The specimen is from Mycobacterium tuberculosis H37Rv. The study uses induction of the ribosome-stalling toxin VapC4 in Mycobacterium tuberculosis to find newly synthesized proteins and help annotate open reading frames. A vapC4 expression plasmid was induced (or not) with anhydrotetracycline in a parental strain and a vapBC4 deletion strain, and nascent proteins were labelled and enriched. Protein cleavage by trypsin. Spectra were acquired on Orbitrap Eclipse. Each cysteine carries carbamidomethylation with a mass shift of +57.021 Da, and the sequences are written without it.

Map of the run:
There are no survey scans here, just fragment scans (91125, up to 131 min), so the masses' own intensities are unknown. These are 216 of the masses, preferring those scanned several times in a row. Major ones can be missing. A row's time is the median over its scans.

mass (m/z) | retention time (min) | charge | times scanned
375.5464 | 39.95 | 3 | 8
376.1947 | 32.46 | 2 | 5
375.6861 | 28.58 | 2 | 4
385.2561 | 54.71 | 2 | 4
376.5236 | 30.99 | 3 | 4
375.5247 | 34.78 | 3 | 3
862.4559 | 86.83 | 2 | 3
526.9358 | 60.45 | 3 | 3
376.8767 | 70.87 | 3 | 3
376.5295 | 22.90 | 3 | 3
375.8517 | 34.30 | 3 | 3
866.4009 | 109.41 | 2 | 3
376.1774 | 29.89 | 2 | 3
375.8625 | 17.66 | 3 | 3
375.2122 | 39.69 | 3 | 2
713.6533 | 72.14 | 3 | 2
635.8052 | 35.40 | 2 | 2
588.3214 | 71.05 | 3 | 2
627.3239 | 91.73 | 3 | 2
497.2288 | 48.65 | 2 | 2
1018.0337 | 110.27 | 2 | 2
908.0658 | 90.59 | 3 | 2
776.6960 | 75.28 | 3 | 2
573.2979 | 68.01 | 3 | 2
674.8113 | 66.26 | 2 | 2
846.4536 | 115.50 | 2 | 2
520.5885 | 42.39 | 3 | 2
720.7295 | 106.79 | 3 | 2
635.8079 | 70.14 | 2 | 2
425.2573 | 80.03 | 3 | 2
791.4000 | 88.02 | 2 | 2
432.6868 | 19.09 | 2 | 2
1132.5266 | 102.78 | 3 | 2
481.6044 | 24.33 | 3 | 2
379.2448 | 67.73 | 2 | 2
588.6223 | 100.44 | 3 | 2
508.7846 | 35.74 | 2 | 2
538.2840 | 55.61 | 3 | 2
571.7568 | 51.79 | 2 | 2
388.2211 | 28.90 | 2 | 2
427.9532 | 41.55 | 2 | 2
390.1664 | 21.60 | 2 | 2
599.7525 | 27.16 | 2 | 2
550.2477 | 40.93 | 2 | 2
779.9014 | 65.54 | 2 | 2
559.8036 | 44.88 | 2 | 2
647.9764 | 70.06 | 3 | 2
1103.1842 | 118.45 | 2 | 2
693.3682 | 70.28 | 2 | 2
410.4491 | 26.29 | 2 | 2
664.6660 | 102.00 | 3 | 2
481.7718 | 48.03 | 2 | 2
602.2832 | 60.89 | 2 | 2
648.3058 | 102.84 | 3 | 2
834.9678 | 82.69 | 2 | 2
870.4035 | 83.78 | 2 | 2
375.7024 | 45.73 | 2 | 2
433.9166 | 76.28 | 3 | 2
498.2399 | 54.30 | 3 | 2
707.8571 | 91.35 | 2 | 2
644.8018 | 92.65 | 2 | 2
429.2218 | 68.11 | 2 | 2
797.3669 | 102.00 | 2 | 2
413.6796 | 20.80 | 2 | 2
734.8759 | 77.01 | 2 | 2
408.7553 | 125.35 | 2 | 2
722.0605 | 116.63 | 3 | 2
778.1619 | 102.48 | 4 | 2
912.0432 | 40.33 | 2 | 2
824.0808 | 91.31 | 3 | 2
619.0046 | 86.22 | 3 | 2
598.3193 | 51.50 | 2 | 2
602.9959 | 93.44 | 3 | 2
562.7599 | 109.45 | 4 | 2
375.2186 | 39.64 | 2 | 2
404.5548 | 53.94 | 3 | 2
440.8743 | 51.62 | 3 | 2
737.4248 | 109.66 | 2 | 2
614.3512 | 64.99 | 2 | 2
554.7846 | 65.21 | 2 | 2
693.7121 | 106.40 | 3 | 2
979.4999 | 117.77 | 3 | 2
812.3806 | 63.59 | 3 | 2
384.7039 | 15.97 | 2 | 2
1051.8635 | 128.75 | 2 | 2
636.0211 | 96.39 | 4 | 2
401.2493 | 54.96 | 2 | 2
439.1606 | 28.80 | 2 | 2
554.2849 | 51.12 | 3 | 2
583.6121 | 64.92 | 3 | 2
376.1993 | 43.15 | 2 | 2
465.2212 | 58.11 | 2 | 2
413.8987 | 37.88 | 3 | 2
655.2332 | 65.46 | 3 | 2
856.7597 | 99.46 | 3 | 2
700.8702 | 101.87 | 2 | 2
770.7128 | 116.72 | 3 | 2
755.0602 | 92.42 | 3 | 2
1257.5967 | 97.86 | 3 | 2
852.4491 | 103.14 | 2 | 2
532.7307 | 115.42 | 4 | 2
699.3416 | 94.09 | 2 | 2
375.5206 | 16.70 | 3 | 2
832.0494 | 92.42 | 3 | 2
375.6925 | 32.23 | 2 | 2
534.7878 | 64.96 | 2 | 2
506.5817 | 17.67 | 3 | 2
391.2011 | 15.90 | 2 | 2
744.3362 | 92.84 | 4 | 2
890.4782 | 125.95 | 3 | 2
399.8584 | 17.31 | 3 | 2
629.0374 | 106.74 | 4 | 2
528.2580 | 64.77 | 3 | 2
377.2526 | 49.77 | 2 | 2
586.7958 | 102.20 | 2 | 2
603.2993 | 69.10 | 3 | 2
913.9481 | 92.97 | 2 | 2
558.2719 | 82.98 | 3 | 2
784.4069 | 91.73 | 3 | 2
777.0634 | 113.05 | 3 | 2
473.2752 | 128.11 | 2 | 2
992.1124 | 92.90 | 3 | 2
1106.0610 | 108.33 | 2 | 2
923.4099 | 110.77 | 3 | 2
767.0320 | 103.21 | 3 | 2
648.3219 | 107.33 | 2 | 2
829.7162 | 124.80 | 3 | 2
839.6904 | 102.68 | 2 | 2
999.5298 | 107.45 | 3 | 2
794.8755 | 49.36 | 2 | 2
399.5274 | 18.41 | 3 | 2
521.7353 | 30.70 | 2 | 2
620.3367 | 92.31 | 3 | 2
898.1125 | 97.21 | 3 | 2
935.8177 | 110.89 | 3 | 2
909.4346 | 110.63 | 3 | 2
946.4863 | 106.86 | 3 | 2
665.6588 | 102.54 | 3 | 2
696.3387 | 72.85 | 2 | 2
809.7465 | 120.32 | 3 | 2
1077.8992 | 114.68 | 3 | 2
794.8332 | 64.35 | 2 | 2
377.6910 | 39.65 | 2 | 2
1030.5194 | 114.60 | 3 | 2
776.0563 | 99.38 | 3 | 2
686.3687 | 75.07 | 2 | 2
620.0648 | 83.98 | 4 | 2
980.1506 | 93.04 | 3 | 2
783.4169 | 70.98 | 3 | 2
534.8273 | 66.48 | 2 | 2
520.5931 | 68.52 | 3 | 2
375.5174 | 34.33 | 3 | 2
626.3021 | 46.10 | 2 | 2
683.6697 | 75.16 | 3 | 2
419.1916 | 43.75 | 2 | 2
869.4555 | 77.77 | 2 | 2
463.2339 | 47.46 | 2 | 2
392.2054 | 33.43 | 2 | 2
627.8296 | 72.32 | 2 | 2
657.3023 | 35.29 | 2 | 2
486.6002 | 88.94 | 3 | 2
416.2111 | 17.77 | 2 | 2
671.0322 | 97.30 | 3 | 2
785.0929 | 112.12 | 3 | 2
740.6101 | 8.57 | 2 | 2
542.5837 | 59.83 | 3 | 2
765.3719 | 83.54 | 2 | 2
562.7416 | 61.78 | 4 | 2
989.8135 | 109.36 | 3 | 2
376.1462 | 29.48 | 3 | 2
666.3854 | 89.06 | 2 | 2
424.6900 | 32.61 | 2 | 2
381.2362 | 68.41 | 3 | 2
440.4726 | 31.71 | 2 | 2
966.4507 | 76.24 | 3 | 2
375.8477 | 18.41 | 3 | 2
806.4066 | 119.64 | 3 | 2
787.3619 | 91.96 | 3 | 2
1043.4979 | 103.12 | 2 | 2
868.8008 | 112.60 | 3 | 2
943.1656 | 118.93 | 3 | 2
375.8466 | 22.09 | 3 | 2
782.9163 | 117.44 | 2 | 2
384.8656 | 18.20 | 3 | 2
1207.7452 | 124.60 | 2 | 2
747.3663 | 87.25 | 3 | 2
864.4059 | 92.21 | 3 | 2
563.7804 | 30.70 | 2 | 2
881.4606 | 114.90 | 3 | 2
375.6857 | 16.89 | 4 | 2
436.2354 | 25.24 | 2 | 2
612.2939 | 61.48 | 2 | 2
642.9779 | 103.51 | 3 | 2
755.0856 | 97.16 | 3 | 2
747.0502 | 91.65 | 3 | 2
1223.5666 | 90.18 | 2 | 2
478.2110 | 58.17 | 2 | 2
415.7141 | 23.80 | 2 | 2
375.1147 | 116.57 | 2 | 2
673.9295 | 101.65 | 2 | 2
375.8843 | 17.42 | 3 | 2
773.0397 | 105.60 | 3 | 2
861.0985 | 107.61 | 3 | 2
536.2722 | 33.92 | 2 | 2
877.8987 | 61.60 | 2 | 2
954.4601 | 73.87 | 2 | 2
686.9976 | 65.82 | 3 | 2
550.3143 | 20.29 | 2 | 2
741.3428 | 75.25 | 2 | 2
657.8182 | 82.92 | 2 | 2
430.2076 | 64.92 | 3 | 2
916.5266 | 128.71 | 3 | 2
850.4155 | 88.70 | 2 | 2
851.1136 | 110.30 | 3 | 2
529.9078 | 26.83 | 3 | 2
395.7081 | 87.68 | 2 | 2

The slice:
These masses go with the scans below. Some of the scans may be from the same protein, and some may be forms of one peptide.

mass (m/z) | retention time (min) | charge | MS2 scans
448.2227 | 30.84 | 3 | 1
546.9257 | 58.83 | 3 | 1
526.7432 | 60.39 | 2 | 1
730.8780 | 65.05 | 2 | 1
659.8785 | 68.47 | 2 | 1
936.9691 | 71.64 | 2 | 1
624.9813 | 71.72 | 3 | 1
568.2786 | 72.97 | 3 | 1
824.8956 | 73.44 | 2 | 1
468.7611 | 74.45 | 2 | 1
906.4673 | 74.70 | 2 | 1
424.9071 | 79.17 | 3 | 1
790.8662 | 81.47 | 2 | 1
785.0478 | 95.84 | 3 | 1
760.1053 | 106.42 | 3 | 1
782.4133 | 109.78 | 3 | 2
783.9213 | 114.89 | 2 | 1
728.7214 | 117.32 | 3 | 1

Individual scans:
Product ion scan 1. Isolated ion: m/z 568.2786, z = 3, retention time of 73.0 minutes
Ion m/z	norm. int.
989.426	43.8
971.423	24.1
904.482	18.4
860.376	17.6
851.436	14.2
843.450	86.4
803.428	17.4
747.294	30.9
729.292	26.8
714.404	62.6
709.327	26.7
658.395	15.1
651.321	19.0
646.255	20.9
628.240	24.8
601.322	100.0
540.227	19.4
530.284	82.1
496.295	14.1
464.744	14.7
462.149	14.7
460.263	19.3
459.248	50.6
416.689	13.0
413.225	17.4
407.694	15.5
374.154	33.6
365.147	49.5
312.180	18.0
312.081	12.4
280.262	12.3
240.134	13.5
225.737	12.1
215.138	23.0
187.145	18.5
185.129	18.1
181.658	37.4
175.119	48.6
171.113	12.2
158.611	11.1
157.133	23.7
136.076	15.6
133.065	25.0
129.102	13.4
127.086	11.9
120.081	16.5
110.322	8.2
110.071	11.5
Proposed sequence: TPGDM(ox)QTIELAAFHR
Probability correct: 98%
Other candidates: none in contention
Peak identities:
y1	175.119
y2	312.180
y3	459.248
y4	530.284
y5	601.322
y6	714.404
y7	843.450
b6	646.255
b7	747.294
b8	860.376
b9	989.426
y7-18(2+)	413.225
b6-18	628.240
b7-18	729.292
b9-18	971.423
a2	171.113
int. LA-28	157.133
int. LA	185.129
int. TI-28	187.145
int. TI	215.138
Imm-H	110.071
Imm-F	120.081

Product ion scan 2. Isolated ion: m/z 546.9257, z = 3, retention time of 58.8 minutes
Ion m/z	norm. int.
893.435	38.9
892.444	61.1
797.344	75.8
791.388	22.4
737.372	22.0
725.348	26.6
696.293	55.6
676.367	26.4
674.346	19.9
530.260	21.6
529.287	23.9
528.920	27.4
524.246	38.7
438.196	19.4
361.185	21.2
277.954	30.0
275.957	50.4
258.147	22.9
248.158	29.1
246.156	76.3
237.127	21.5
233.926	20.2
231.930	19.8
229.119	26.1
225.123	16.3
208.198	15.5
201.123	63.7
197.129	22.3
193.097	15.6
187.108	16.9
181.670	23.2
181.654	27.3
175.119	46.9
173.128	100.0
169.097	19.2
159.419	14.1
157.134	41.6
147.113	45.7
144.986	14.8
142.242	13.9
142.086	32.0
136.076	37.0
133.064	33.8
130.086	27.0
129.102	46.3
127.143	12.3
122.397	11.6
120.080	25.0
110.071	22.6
Proposed sequence: VELQDGTVTGDYDAR
Probability correct: 99%
Other candidates: none in contention
Peak identities:
y1	175.119
y2	246.156
y3	361.185
y4	524.246
y6	696.293
y7	797.344
b2	229.119
b7-18	725.348
a2	201.123
int. GTV	258.147
Imm-Y	136.076

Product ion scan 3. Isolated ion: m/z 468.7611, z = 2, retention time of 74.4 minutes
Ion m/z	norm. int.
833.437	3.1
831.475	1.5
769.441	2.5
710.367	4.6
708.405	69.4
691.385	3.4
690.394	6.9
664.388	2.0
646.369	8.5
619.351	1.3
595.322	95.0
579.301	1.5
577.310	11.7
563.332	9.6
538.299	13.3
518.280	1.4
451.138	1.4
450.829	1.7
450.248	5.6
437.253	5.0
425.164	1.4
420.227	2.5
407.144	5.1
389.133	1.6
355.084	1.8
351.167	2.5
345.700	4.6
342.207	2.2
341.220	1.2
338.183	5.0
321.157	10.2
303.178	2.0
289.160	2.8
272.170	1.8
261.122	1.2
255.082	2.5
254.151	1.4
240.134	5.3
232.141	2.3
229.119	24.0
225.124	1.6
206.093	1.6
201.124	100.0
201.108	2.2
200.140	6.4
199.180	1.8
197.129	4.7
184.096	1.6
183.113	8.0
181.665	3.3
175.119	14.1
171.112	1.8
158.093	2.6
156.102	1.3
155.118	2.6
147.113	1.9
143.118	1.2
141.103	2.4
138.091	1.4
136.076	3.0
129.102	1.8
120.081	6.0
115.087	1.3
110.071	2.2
Proposed sequence: DLLGTVYR
Probability correct: 99%
Other candidates: none in contention
Peak identities:
y1	175.119
y2	338.183
y3	437.253
y4	538.299
y5	595.322
y6	708.405
b2	229.119
b3	342.207
y1-17	158.093
y2-17	321.157
y3-17	420.227
y5-18	577.310
y5-18(2+)	289.160
y6-18	690.394
y6-17	691.385
y6-18(2+)	345.700
a2	201.124
int. LG-28	143.118
int. LG	171.112
Imm-Y	136.076

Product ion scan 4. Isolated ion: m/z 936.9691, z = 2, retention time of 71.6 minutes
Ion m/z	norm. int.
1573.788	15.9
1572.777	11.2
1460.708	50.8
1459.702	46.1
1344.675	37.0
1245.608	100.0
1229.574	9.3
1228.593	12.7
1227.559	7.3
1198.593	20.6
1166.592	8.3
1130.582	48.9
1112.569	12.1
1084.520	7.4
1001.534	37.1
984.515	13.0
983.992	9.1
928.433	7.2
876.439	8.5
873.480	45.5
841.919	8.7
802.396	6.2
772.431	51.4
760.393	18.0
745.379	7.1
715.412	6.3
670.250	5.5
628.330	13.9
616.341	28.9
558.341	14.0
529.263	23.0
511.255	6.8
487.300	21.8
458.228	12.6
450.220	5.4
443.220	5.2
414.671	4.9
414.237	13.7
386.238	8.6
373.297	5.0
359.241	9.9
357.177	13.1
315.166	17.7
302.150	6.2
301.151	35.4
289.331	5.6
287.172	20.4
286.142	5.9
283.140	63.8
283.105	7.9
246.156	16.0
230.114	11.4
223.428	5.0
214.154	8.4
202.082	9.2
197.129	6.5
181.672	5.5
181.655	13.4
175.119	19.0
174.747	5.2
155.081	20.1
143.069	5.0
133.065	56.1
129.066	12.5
Proposed sequence: ATQIDVDEQTGVEQLAR
Probability correct: 99%
Other candidates: none in contention
Peak identities:
y1	175.119
y2	246.156
y3	359.241
y4	487.300
y5	616.341
y6	715.412
y7	772.431
y8	873.480
y9	1001.534
y10	1130.582
y11	1245.608
y12	1344.675
y13	1459.702
y14	1572.777
b3	301.151
b4	414.237
b5	529.263
b6	628.330
y9-17	984.515
y10-18	1112.569
y15-18(2+)	841.919
b2-18	155.081
b3-18	283.140
b5-18	511.255
a4	386.238
int. TQ	230.114
int. GVE	286.142
int. QID	357.177
int. TQID	458.228
y13 iso1	1460.708
y14 iso1	1573.788

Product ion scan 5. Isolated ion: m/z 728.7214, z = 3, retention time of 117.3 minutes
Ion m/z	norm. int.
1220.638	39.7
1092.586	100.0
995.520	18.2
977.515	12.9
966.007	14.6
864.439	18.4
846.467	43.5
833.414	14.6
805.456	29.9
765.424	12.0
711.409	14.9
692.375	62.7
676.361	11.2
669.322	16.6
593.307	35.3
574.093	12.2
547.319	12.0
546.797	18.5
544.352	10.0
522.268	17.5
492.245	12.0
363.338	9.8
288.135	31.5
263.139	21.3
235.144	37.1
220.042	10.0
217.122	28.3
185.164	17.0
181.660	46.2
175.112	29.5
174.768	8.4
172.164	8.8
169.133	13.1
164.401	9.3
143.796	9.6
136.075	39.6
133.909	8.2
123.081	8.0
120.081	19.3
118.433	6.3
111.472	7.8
Proposed sequence: VYTGYAPVIGAPW(kyn)LVAFAER
Probability correct: 40%
Other candidates: none in contention
Peak identities:
y4	522.268
y5	593.307
y6	692.375
y7	805.456
y8	995.520
y9(2+)	546.797
y11	1220.638
y14(2+)	765.424
b2	263.139
b11	1092.586
y8-18	977.515
b8-18	833.414
a2	235.144
int. PW(kyn)	288.135
Imm-F	120.081
Imm-Y	136.075

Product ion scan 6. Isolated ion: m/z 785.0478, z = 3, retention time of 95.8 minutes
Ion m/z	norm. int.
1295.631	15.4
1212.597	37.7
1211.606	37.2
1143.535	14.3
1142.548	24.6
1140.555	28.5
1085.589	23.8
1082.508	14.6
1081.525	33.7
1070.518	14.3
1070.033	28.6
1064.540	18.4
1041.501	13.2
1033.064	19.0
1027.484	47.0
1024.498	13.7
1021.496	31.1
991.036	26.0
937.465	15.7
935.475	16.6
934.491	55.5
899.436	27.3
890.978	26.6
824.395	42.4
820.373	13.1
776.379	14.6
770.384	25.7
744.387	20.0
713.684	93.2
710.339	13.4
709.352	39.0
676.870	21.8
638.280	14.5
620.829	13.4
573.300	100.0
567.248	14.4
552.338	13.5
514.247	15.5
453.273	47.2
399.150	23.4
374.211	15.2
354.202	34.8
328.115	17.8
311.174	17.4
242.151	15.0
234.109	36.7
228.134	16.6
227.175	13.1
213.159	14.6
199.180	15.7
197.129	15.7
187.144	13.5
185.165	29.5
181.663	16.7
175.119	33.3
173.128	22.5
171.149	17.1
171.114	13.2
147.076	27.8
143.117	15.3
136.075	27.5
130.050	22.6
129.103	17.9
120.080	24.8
Proposed sequence: GLADHLYEQLAPDDAPAAALSSQ
Probability correct: 90%
Other candidates: none in contention
Peak identities:
y1	147.076
y2	234.109
y8	744.387
b2	171.114
b3	242.151
b7	770.384
b8	899.436
b9	1027.484
b9(2+)	514.247
b11	1211.606
y1-17	130.050
a2	143.117
int. APAA	311.174
int. PDD	328.115
int. APDD	399.150
Imm-Y	136.075

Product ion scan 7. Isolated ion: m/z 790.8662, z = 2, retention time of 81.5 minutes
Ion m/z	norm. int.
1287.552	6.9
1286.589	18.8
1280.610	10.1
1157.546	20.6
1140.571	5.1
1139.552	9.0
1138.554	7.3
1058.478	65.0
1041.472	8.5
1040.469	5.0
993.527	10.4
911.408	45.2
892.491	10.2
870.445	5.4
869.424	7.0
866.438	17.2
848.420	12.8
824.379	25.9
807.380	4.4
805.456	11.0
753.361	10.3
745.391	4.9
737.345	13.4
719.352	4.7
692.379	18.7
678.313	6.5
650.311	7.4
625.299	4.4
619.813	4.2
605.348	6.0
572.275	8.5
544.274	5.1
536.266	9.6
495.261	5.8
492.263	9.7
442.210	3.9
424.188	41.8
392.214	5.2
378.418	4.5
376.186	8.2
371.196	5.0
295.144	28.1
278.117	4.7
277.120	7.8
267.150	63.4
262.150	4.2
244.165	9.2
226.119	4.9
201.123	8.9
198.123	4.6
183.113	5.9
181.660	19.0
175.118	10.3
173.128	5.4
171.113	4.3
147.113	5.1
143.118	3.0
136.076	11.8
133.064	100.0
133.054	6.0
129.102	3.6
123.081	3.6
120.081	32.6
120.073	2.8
Proposed sequence: FFEVFSSSNGSGTSK
Probability correct: 99%
Other candidates: none in contention
Peak identities:
y1	147.113
y4	392.214
y6	536.266
y7	650.311
y8	737.345
y9	824.379
y10	911.408
y11	1058.478
y12	1157.546
y13	1286.589
b2	295.144
b3	424.188
y1-18	129.102
y11-18	1040.469
a2	267.150
int. FE	277.120
int. FEV	376.186
Imm-F	120.081

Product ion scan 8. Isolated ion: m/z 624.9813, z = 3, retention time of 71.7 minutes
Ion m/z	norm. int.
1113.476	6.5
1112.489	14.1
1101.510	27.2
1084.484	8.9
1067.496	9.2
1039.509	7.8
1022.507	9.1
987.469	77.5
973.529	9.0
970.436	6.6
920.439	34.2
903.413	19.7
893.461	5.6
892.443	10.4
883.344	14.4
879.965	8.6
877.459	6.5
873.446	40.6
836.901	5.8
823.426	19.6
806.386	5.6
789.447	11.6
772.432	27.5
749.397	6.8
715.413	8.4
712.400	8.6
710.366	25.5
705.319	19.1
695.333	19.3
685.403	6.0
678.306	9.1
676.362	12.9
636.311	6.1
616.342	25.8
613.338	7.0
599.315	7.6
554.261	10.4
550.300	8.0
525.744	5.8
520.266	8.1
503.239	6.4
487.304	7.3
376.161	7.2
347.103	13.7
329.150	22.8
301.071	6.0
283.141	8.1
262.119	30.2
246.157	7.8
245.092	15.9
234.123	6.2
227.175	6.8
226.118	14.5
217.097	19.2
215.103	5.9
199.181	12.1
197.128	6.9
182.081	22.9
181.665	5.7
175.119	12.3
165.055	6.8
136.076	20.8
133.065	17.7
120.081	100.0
Same neutral mass as scan 4, at another charge and at about the same time. The peaks in common include that scan's y1, y2, y4, y5, y6 and y7.
Proposed sequence: ATQIDVDEQTGVEQLAR
Probability correct: 90%
Other candidates: none in contention
Peak identities:
y1	175.119
y2	246.157
y4	487.304
y5	616.342
y6	715.413
y7	772.432
b10	1101.510
y5-17	599.315
y16-18(2+)	892.443
b3-18	283.141
b10-17	1084.484
Looks chimeric with: DHDTEGLDIQIM(ox)SQVR, charge 3, m/z 624.96; its peaks: y5 636.311, y6 749.397, y7 877.459, b8 883.344

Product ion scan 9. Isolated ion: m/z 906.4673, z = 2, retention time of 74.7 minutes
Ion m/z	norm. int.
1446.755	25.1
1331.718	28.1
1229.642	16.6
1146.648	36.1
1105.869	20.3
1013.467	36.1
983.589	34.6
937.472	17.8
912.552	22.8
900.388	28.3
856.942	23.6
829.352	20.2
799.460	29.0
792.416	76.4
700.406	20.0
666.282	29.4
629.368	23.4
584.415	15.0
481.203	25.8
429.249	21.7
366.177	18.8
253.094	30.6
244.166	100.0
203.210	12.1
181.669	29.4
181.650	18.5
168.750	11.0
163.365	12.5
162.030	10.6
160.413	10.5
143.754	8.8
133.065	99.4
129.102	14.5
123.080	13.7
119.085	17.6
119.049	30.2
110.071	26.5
Proposed sequence: VEHDGQYAIVASLGGAPK
Probability correct: 99%
Other candidates: none in contention
Peak identities:
y2	244.166
y5	429.249
y7	629.368
y8	700.406
y9	799.460
y10	912.552
y11	983.589
y12	1146.648
y14	1331.718
y15	1446.755
y16(2+)	792.416
y17(2+)	856.942
b3	366.177
b4	481.203
b6	666.282
b7	829.352
b8	900.388
b9	1013.467
y1-18	129.102
int. HD	253.094
Imm-H	110.071

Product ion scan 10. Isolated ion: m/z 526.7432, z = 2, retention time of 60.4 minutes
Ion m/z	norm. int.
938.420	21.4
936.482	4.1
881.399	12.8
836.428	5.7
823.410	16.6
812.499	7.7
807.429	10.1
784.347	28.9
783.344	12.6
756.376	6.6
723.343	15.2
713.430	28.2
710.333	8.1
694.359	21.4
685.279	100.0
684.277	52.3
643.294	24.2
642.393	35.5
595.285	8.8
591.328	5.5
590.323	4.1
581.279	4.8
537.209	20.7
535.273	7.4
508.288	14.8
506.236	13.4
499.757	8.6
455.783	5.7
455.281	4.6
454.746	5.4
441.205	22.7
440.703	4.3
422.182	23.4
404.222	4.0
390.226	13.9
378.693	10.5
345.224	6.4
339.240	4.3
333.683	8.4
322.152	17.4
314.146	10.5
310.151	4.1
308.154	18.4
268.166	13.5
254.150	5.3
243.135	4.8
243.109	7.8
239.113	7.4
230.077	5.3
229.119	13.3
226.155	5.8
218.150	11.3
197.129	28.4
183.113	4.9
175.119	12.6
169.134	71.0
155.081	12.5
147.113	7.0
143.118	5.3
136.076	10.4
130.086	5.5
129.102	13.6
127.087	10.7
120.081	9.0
Proposed sequence: DNEWYVAR
Probability correct: 90%
Other candidates: none in contention
Peak identities:
y1	175.119
y3	345.224
y4	508.288
y6	823.410
b2	230.077
Imm-Y	136.076
Looks chimeric with: YRADHLIEAYEAK, charge 3, m/z 526.93; its peaks: y1 147.113, y2 218.150, b4 506.236, b5 643.294, y6 710.333, b6 756.376

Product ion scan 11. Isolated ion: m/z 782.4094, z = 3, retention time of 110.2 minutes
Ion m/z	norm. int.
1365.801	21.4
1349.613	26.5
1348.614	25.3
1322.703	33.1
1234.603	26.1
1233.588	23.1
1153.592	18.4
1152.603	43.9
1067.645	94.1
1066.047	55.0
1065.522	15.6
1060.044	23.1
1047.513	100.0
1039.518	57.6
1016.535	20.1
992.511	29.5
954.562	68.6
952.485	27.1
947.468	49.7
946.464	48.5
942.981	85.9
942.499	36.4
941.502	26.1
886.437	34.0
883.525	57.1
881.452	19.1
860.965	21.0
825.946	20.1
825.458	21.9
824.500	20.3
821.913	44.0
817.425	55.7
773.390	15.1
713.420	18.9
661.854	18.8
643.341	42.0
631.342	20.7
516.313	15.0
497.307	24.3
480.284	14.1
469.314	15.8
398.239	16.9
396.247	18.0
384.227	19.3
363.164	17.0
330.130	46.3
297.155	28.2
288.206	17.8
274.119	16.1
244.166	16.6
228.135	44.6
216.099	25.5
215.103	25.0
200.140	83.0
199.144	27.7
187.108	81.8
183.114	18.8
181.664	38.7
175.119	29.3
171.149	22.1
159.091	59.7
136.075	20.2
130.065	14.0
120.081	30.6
Proposed sequence: NLSFYAVDLGLLSATHPEELR
Probability correct: 99%
Other candidates: none in contention
Peak identities:
y1	175.119
y2	288.206
y5	643.341
y7	881.452
y8	952.485
y9	1039.518
y10	1152.603
y12	1322.703
y12(2+)	661.854
y16(2+)	860.965
y17(2+)	942.499
b2	228.135
b3-18	297.155
a2	200.140
Imm-F	120.081
Imm-Y	136.075
Looks chimeric with: DVDWTEWDDLLR, charge 2, m/z 781.86; its peaks: b2 215.103, b3 330.130, y4 516.313, y5 631.342, y6 817.425, y7 946.464, y8 1047.513, y9 1233.588, y10 1348.614

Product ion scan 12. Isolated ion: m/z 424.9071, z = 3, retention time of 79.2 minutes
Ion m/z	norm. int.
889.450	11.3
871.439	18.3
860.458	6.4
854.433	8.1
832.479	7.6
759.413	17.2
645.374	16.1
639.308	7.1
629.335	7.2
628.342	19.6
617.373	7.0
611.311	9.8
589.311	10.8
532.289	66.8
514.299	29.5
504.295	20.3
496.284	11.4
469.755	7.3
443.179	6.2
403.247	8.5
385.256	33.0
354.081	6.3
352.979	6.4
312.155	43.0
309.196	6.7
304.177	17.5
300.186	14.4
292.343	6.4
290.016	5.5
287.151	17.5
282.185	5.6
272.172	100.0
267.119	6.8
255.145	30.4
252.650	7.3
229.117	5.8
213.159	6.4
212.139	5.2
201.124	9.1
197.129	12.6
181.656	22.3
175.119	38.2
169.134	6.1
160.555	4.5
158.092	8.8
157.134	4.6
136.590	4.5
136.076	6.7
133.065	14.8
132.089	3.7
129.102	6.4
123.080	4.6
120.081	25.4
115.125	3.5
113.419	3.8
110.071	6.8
Proposed sequence: FRVELNELPR
Probability correct: 99%
Other candidates: none in contention
Peak identities:
y1	175.119
y2	272.172
y2(2+)	136.590
y3	385.256
y4	514.299
y5	628.342
b2	304.177
b3	403.247
b4	532.289
b5	645.374
b6	759.413
y1-17	158.092
y2-17	255.145
y4-18	496.284
y5-17	611.311
b2-17	287.151
b7-17	871.439
a4	504.295
int. VE-28	201.124
int. VE	229.117
Imm-F	120.081

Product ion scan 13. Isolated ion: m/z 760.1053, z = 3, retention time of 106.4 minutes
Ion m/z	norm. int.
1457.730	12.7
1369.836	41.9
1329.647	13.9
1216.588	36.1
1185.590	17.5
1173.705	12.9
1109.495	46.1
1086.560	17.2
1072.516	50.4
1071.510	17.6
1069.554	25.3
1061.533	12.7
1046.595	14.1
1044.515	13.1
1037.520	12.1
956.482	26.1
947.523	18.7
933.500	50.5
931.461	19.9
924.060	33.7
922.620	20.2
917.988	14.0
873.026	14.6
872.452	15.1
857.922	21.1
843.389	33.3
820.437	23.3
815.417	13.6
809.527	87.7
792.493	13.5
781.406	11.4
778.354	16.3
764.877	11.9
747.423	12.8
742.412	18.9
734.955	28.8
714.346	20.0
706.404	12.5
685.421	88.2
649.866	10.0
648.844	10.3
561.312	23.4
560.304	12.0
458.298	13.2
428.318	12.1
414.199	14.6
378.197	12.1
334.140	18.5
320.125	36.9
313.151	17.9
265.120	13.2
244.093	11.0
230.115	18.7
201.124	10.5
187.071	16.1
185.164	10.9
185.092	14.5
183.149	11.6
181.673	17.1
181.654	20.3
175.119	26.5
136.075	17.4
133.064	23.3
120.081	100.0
Proposed sequence: GATTTTYLVPVNHLPLTLPLR at M+1
Probability correct: 90%
Other candidates: none in contention
Peak identities:
y1	175.119
y7	809.527
y8	922.620
y10	1173.705
y12	1369.836
y12(2+)	685.421
y13(2+)	734.955
y15(2+)	873.026
b3	230.115
y7-17	792.493
b4-18	313.151
b5-18	414.199
int. PVNHL	561.312
Imm-Y	136.075

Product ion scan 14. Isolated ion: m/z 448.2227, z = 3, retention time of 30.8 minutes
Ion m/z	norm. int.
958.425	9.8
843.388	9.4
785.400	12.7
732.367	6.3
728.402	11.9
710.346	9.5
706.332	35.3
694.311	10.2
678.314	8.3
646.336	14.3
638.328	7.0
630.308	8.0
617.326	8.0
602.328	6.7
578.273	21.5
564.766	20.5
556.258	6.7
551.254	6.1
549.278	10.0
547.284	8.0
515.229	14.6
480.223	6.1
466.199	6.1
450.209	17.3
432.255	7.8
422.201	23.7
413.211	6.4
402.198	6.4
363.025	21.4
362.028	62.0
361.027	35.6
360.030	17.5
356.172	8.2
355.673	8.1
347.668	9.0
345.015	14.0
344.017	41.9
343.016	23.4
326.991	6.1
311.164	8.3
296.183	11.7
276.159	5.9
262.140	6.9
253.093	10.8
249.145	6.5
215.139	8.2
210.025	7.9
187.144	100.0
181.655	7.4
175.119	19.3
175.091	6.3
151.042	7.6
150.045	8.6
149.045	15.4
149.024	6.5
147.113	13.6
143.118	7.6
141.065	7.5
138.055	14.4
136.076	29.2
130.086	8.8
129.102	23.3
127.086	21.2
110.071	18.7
Proposed sequence: TIVADHQQSGMR
Probability correct: 99%
Other candidates: none in contention
Peak identities:
y1	175.119
y4	450.209
y5	578.273
y6	706.332
y7	843.388
y7(2+)	422.201
y8	958.425
y9(2+)	515.229
y10(2+)	564.766
b2	215.139
y10-17(2+)	556.258
a2	187.144
Imm-H	110.071

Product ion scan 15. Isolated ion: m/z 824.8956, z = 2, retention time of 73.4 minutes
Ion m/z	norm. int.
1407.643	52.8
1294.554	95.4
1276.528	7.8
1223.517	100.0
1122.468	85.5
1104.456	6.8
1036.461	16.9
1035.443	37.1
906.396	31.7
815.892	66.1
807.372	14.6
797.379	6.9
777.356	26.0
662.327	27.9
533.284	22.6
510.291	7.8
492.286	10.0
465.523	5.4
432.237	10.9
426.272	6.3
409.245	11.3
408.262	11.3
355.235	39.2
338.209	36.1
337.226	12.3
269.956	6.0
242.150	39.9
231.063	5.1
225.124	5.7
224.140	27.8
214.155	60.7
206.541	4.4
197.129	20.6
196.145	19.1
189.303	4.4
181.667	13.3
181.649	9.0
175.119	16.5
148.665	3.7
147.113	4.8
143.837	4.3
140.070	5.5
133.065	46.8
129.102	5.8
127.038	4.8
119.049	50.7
Proposed sequence: QLLATSEEDETAWR
Probability correct: 99%
Other candidates: none in contention
Peak identities:
y1	175.119
y3	432.237
y4	533.284
y5	662.327
y6	777.356
y7	906.396
y8	1035.443
y9	1122.468
y10	1223.517
y11	1294.554
y12	1407.643
b2	242.150
b3	355.235
b4	426.272
y9-18	1104.456
b2-18	224.140
b2-17	225.124
b3-18	337.226
b3-17	338.209
b4-18	408.262
b4-17	409.245
b5-17	510.291
a2	214.155
precursor-18(2+)	815.892

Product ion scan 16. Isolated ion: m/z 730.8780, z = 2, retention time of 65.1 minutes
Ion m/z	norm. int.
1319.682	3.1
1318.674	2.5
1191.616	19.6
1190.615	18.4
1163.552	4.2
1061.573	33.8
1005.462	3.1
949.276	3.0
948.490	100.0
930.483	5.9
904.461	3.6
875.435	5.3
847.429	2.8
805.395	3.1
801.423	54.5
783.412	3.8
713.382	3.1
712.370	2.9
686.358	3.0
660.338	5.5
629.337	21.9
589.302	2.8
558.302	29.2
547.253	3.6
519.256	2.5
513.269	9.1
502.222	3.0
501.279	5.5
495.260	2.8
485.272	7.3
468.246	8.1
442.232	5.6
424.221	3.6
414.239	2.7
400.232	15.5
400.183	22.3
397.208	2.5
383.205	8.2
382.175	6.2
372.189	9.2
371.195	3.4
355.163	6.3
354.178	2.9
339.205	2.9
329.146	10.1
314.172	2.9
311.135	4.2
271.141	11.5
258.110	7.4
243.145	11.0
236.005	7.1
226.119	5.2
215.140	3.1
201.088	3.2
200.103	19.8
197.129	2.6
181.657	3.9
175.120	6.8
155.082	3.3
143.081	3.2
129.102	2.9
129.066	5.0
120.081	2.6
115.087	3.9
Proposed sequence: AAGAEIFATAGTPQR
Probability correct: 99%
Other candidates: none in contention
Peak identities:
y1	175.120
y3	400.232
y4	501.279
y5	558.302
y6	629.337
y8	801.423
y9	948.490
y10	1061.573
y11	1190.615
y13	1318.674
b2	143.081
b3	200.103
b4	271.141
b5	400.183
b6	513.269
b7	660.338
y3-17	383.205
y7-18	712.370
y8-18	783.412
y9-18	930.483
y14-18(2+)	686.358
b5-18	382.175
b6-18	495.260
a2	115.087
a4	243.145
a5	372.189
a6	485.272
int. AG	129.066
int. AE	201.088
int. PQ	226.119
int. GAE	258.110
int. AEI	314.172
int. AGAE	329.146
int. GAEI	371.195
Imm-F	120.081
y11 iso1	1191.616
y13 iso1	1319.682

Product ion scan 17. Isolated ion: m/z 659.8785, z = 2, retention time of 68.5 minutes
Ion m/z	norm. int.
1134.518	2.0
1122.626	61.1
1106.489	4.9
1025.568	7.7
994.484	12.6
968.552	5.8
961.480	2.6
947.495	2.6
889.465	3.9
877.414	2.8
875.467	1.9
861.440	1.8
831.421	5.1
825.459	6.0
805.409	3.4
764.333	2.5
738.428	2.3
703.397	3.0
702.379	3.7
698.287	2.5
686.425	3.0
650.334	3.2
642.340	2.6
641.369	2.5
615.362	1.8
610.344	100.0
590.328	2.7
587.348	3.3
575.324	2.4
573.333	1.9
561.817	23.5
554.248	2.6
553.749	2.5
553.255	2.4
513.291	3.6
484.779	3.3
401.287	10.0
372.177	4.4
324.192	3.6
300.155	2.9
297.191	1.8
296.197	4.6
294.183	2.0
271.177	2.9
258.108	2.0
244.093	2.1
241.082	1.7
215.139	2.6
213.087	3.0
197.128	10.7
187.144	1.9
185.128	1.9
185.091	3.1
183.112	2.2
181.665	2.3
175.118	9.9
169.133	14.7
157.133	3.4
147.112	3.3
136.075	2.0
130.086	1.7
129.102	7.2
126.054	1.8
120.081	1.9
Proposed sequence: VPPGPGQIEVAVR
Probability correct: 99%
Other candidates: none in contention
Peak identities:
y1	175.118
y5	573.333
y6	686.425
y9	968.552
y9(2+)	484.779
y10	1025.568
y10(2+)	513.291
y11	1122.626
y11(2+)	561.817
y12(2+)	610.344
b2	197.128
b3	294.183
b9	875.467
a2	169.133
int. EVA	300.155

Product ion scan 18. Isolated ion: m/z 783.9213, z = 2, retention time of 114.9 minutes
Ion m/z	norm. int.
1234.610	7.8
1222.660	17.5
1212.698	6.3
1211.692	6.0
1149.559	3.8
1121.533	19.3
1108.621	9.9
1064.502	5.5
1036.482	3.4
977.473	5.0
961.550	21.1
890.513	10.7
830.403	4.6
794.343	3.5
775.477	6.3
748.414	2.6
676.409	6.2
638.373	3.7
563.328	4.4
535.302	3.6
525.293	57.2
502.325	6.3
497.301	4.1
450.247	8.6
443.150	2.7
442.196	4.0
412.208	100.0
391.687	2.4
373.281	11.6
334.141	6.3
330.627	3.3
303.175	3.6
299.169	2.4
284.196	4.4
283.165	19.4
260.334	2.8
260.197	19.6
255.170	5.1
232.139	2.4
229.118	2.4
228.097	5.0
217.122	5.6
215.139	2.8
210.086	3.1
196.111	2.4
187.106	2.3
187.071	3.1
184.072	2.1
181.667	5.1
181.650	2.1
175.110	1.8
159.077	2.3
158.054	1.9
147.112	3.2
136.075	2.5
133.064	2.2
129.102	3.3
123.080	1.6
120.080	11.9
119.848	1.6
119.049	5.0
Proposed sequence: ASSVNFADVLIAFGR
Probability correct: 99%
Other candidates: none in contention
Peak identities:
y2	232.139
y4	450.247
y5	563.328
y6	676.409
y7	775.477
y8	890.513
y9	961.550
y10	1108.621
y11	1222.660
y14(2+)	748.414
b2	159.077
b3-18	228.097
b5-17	442.196
int. FAD	334.141
Imm-F	120.080

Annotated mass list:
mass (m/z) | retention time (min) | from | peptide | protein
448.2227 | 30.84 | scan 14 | TIVADHQQSGMR | pks2
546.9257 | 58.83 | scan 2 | VELQDGTVTGDYDAR | Rv1558
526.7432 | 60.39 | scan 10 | DNEWYVAR | pks2
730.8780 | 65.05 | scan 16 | AAGAEIFATAGTPQR | pks2
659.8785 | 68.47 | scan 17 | VPPGPGQIEVAVR | pks2
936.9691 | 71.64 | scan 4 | ATQIDVDEQTGVEQLAR | pks2
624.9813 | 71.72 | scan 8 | ATQIDVDEQTGVEQLAR | pks2
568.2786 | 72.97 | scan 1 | TPGDM(ox)QTIELAAFHR | pks2
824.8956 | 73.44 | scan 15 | QLLATSEEDETAWR | pks2
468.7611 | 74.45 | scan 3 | DLLGTVYR | pks2
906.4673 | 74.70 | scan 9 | VEHDGQYAIVASLGGAPK | Rv1558
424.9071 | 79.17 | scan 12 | FRVELNELPR | pks2
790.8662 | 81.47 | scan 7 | FFEVFSSSNGSGTSK | pks2
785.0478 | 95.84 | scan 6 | GLADHLYEQLAPDDAPAAALSSQ | pks2
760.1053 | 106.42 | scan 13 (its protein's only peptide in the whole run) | GATTTTYLVPVNHLPLTLPLR at M+1 | chp2 (rests on one peptide)
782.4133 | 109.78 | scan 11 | NLSFYAVDLGLLSATHPEELR | pks2
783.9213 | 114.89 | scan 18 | ASSVNFADVLIAFGR | pks2
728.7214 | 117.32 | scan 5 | VYTGYAPVIGAPW(kyn)LVAFAER (only a guess) | pks2, if the peptide is right

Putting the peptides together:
- Scans 1, 3, 4, 6, 7, 8, 10, 11, 12, 14, 15, 16, 17 and 18: 13 peptides of Phthioceranic/hydroxyphthioceranic acid synthase (pks2, P9WQE9). These scans cover residues 1367-1405, 1418-1429, 1434-1476, 1588-1602, 1682-1710, 2015-2039 and 2104-2126 of its 2126 residues. Scan 5 may belong here too.
- Scans 2 and 9: 2 peptides of F420H(2)-dependent quinone reductase Rv1558 (Rv1558, P9WP11). These scans cover residues 59-76 and 90-104 of its 148 residues.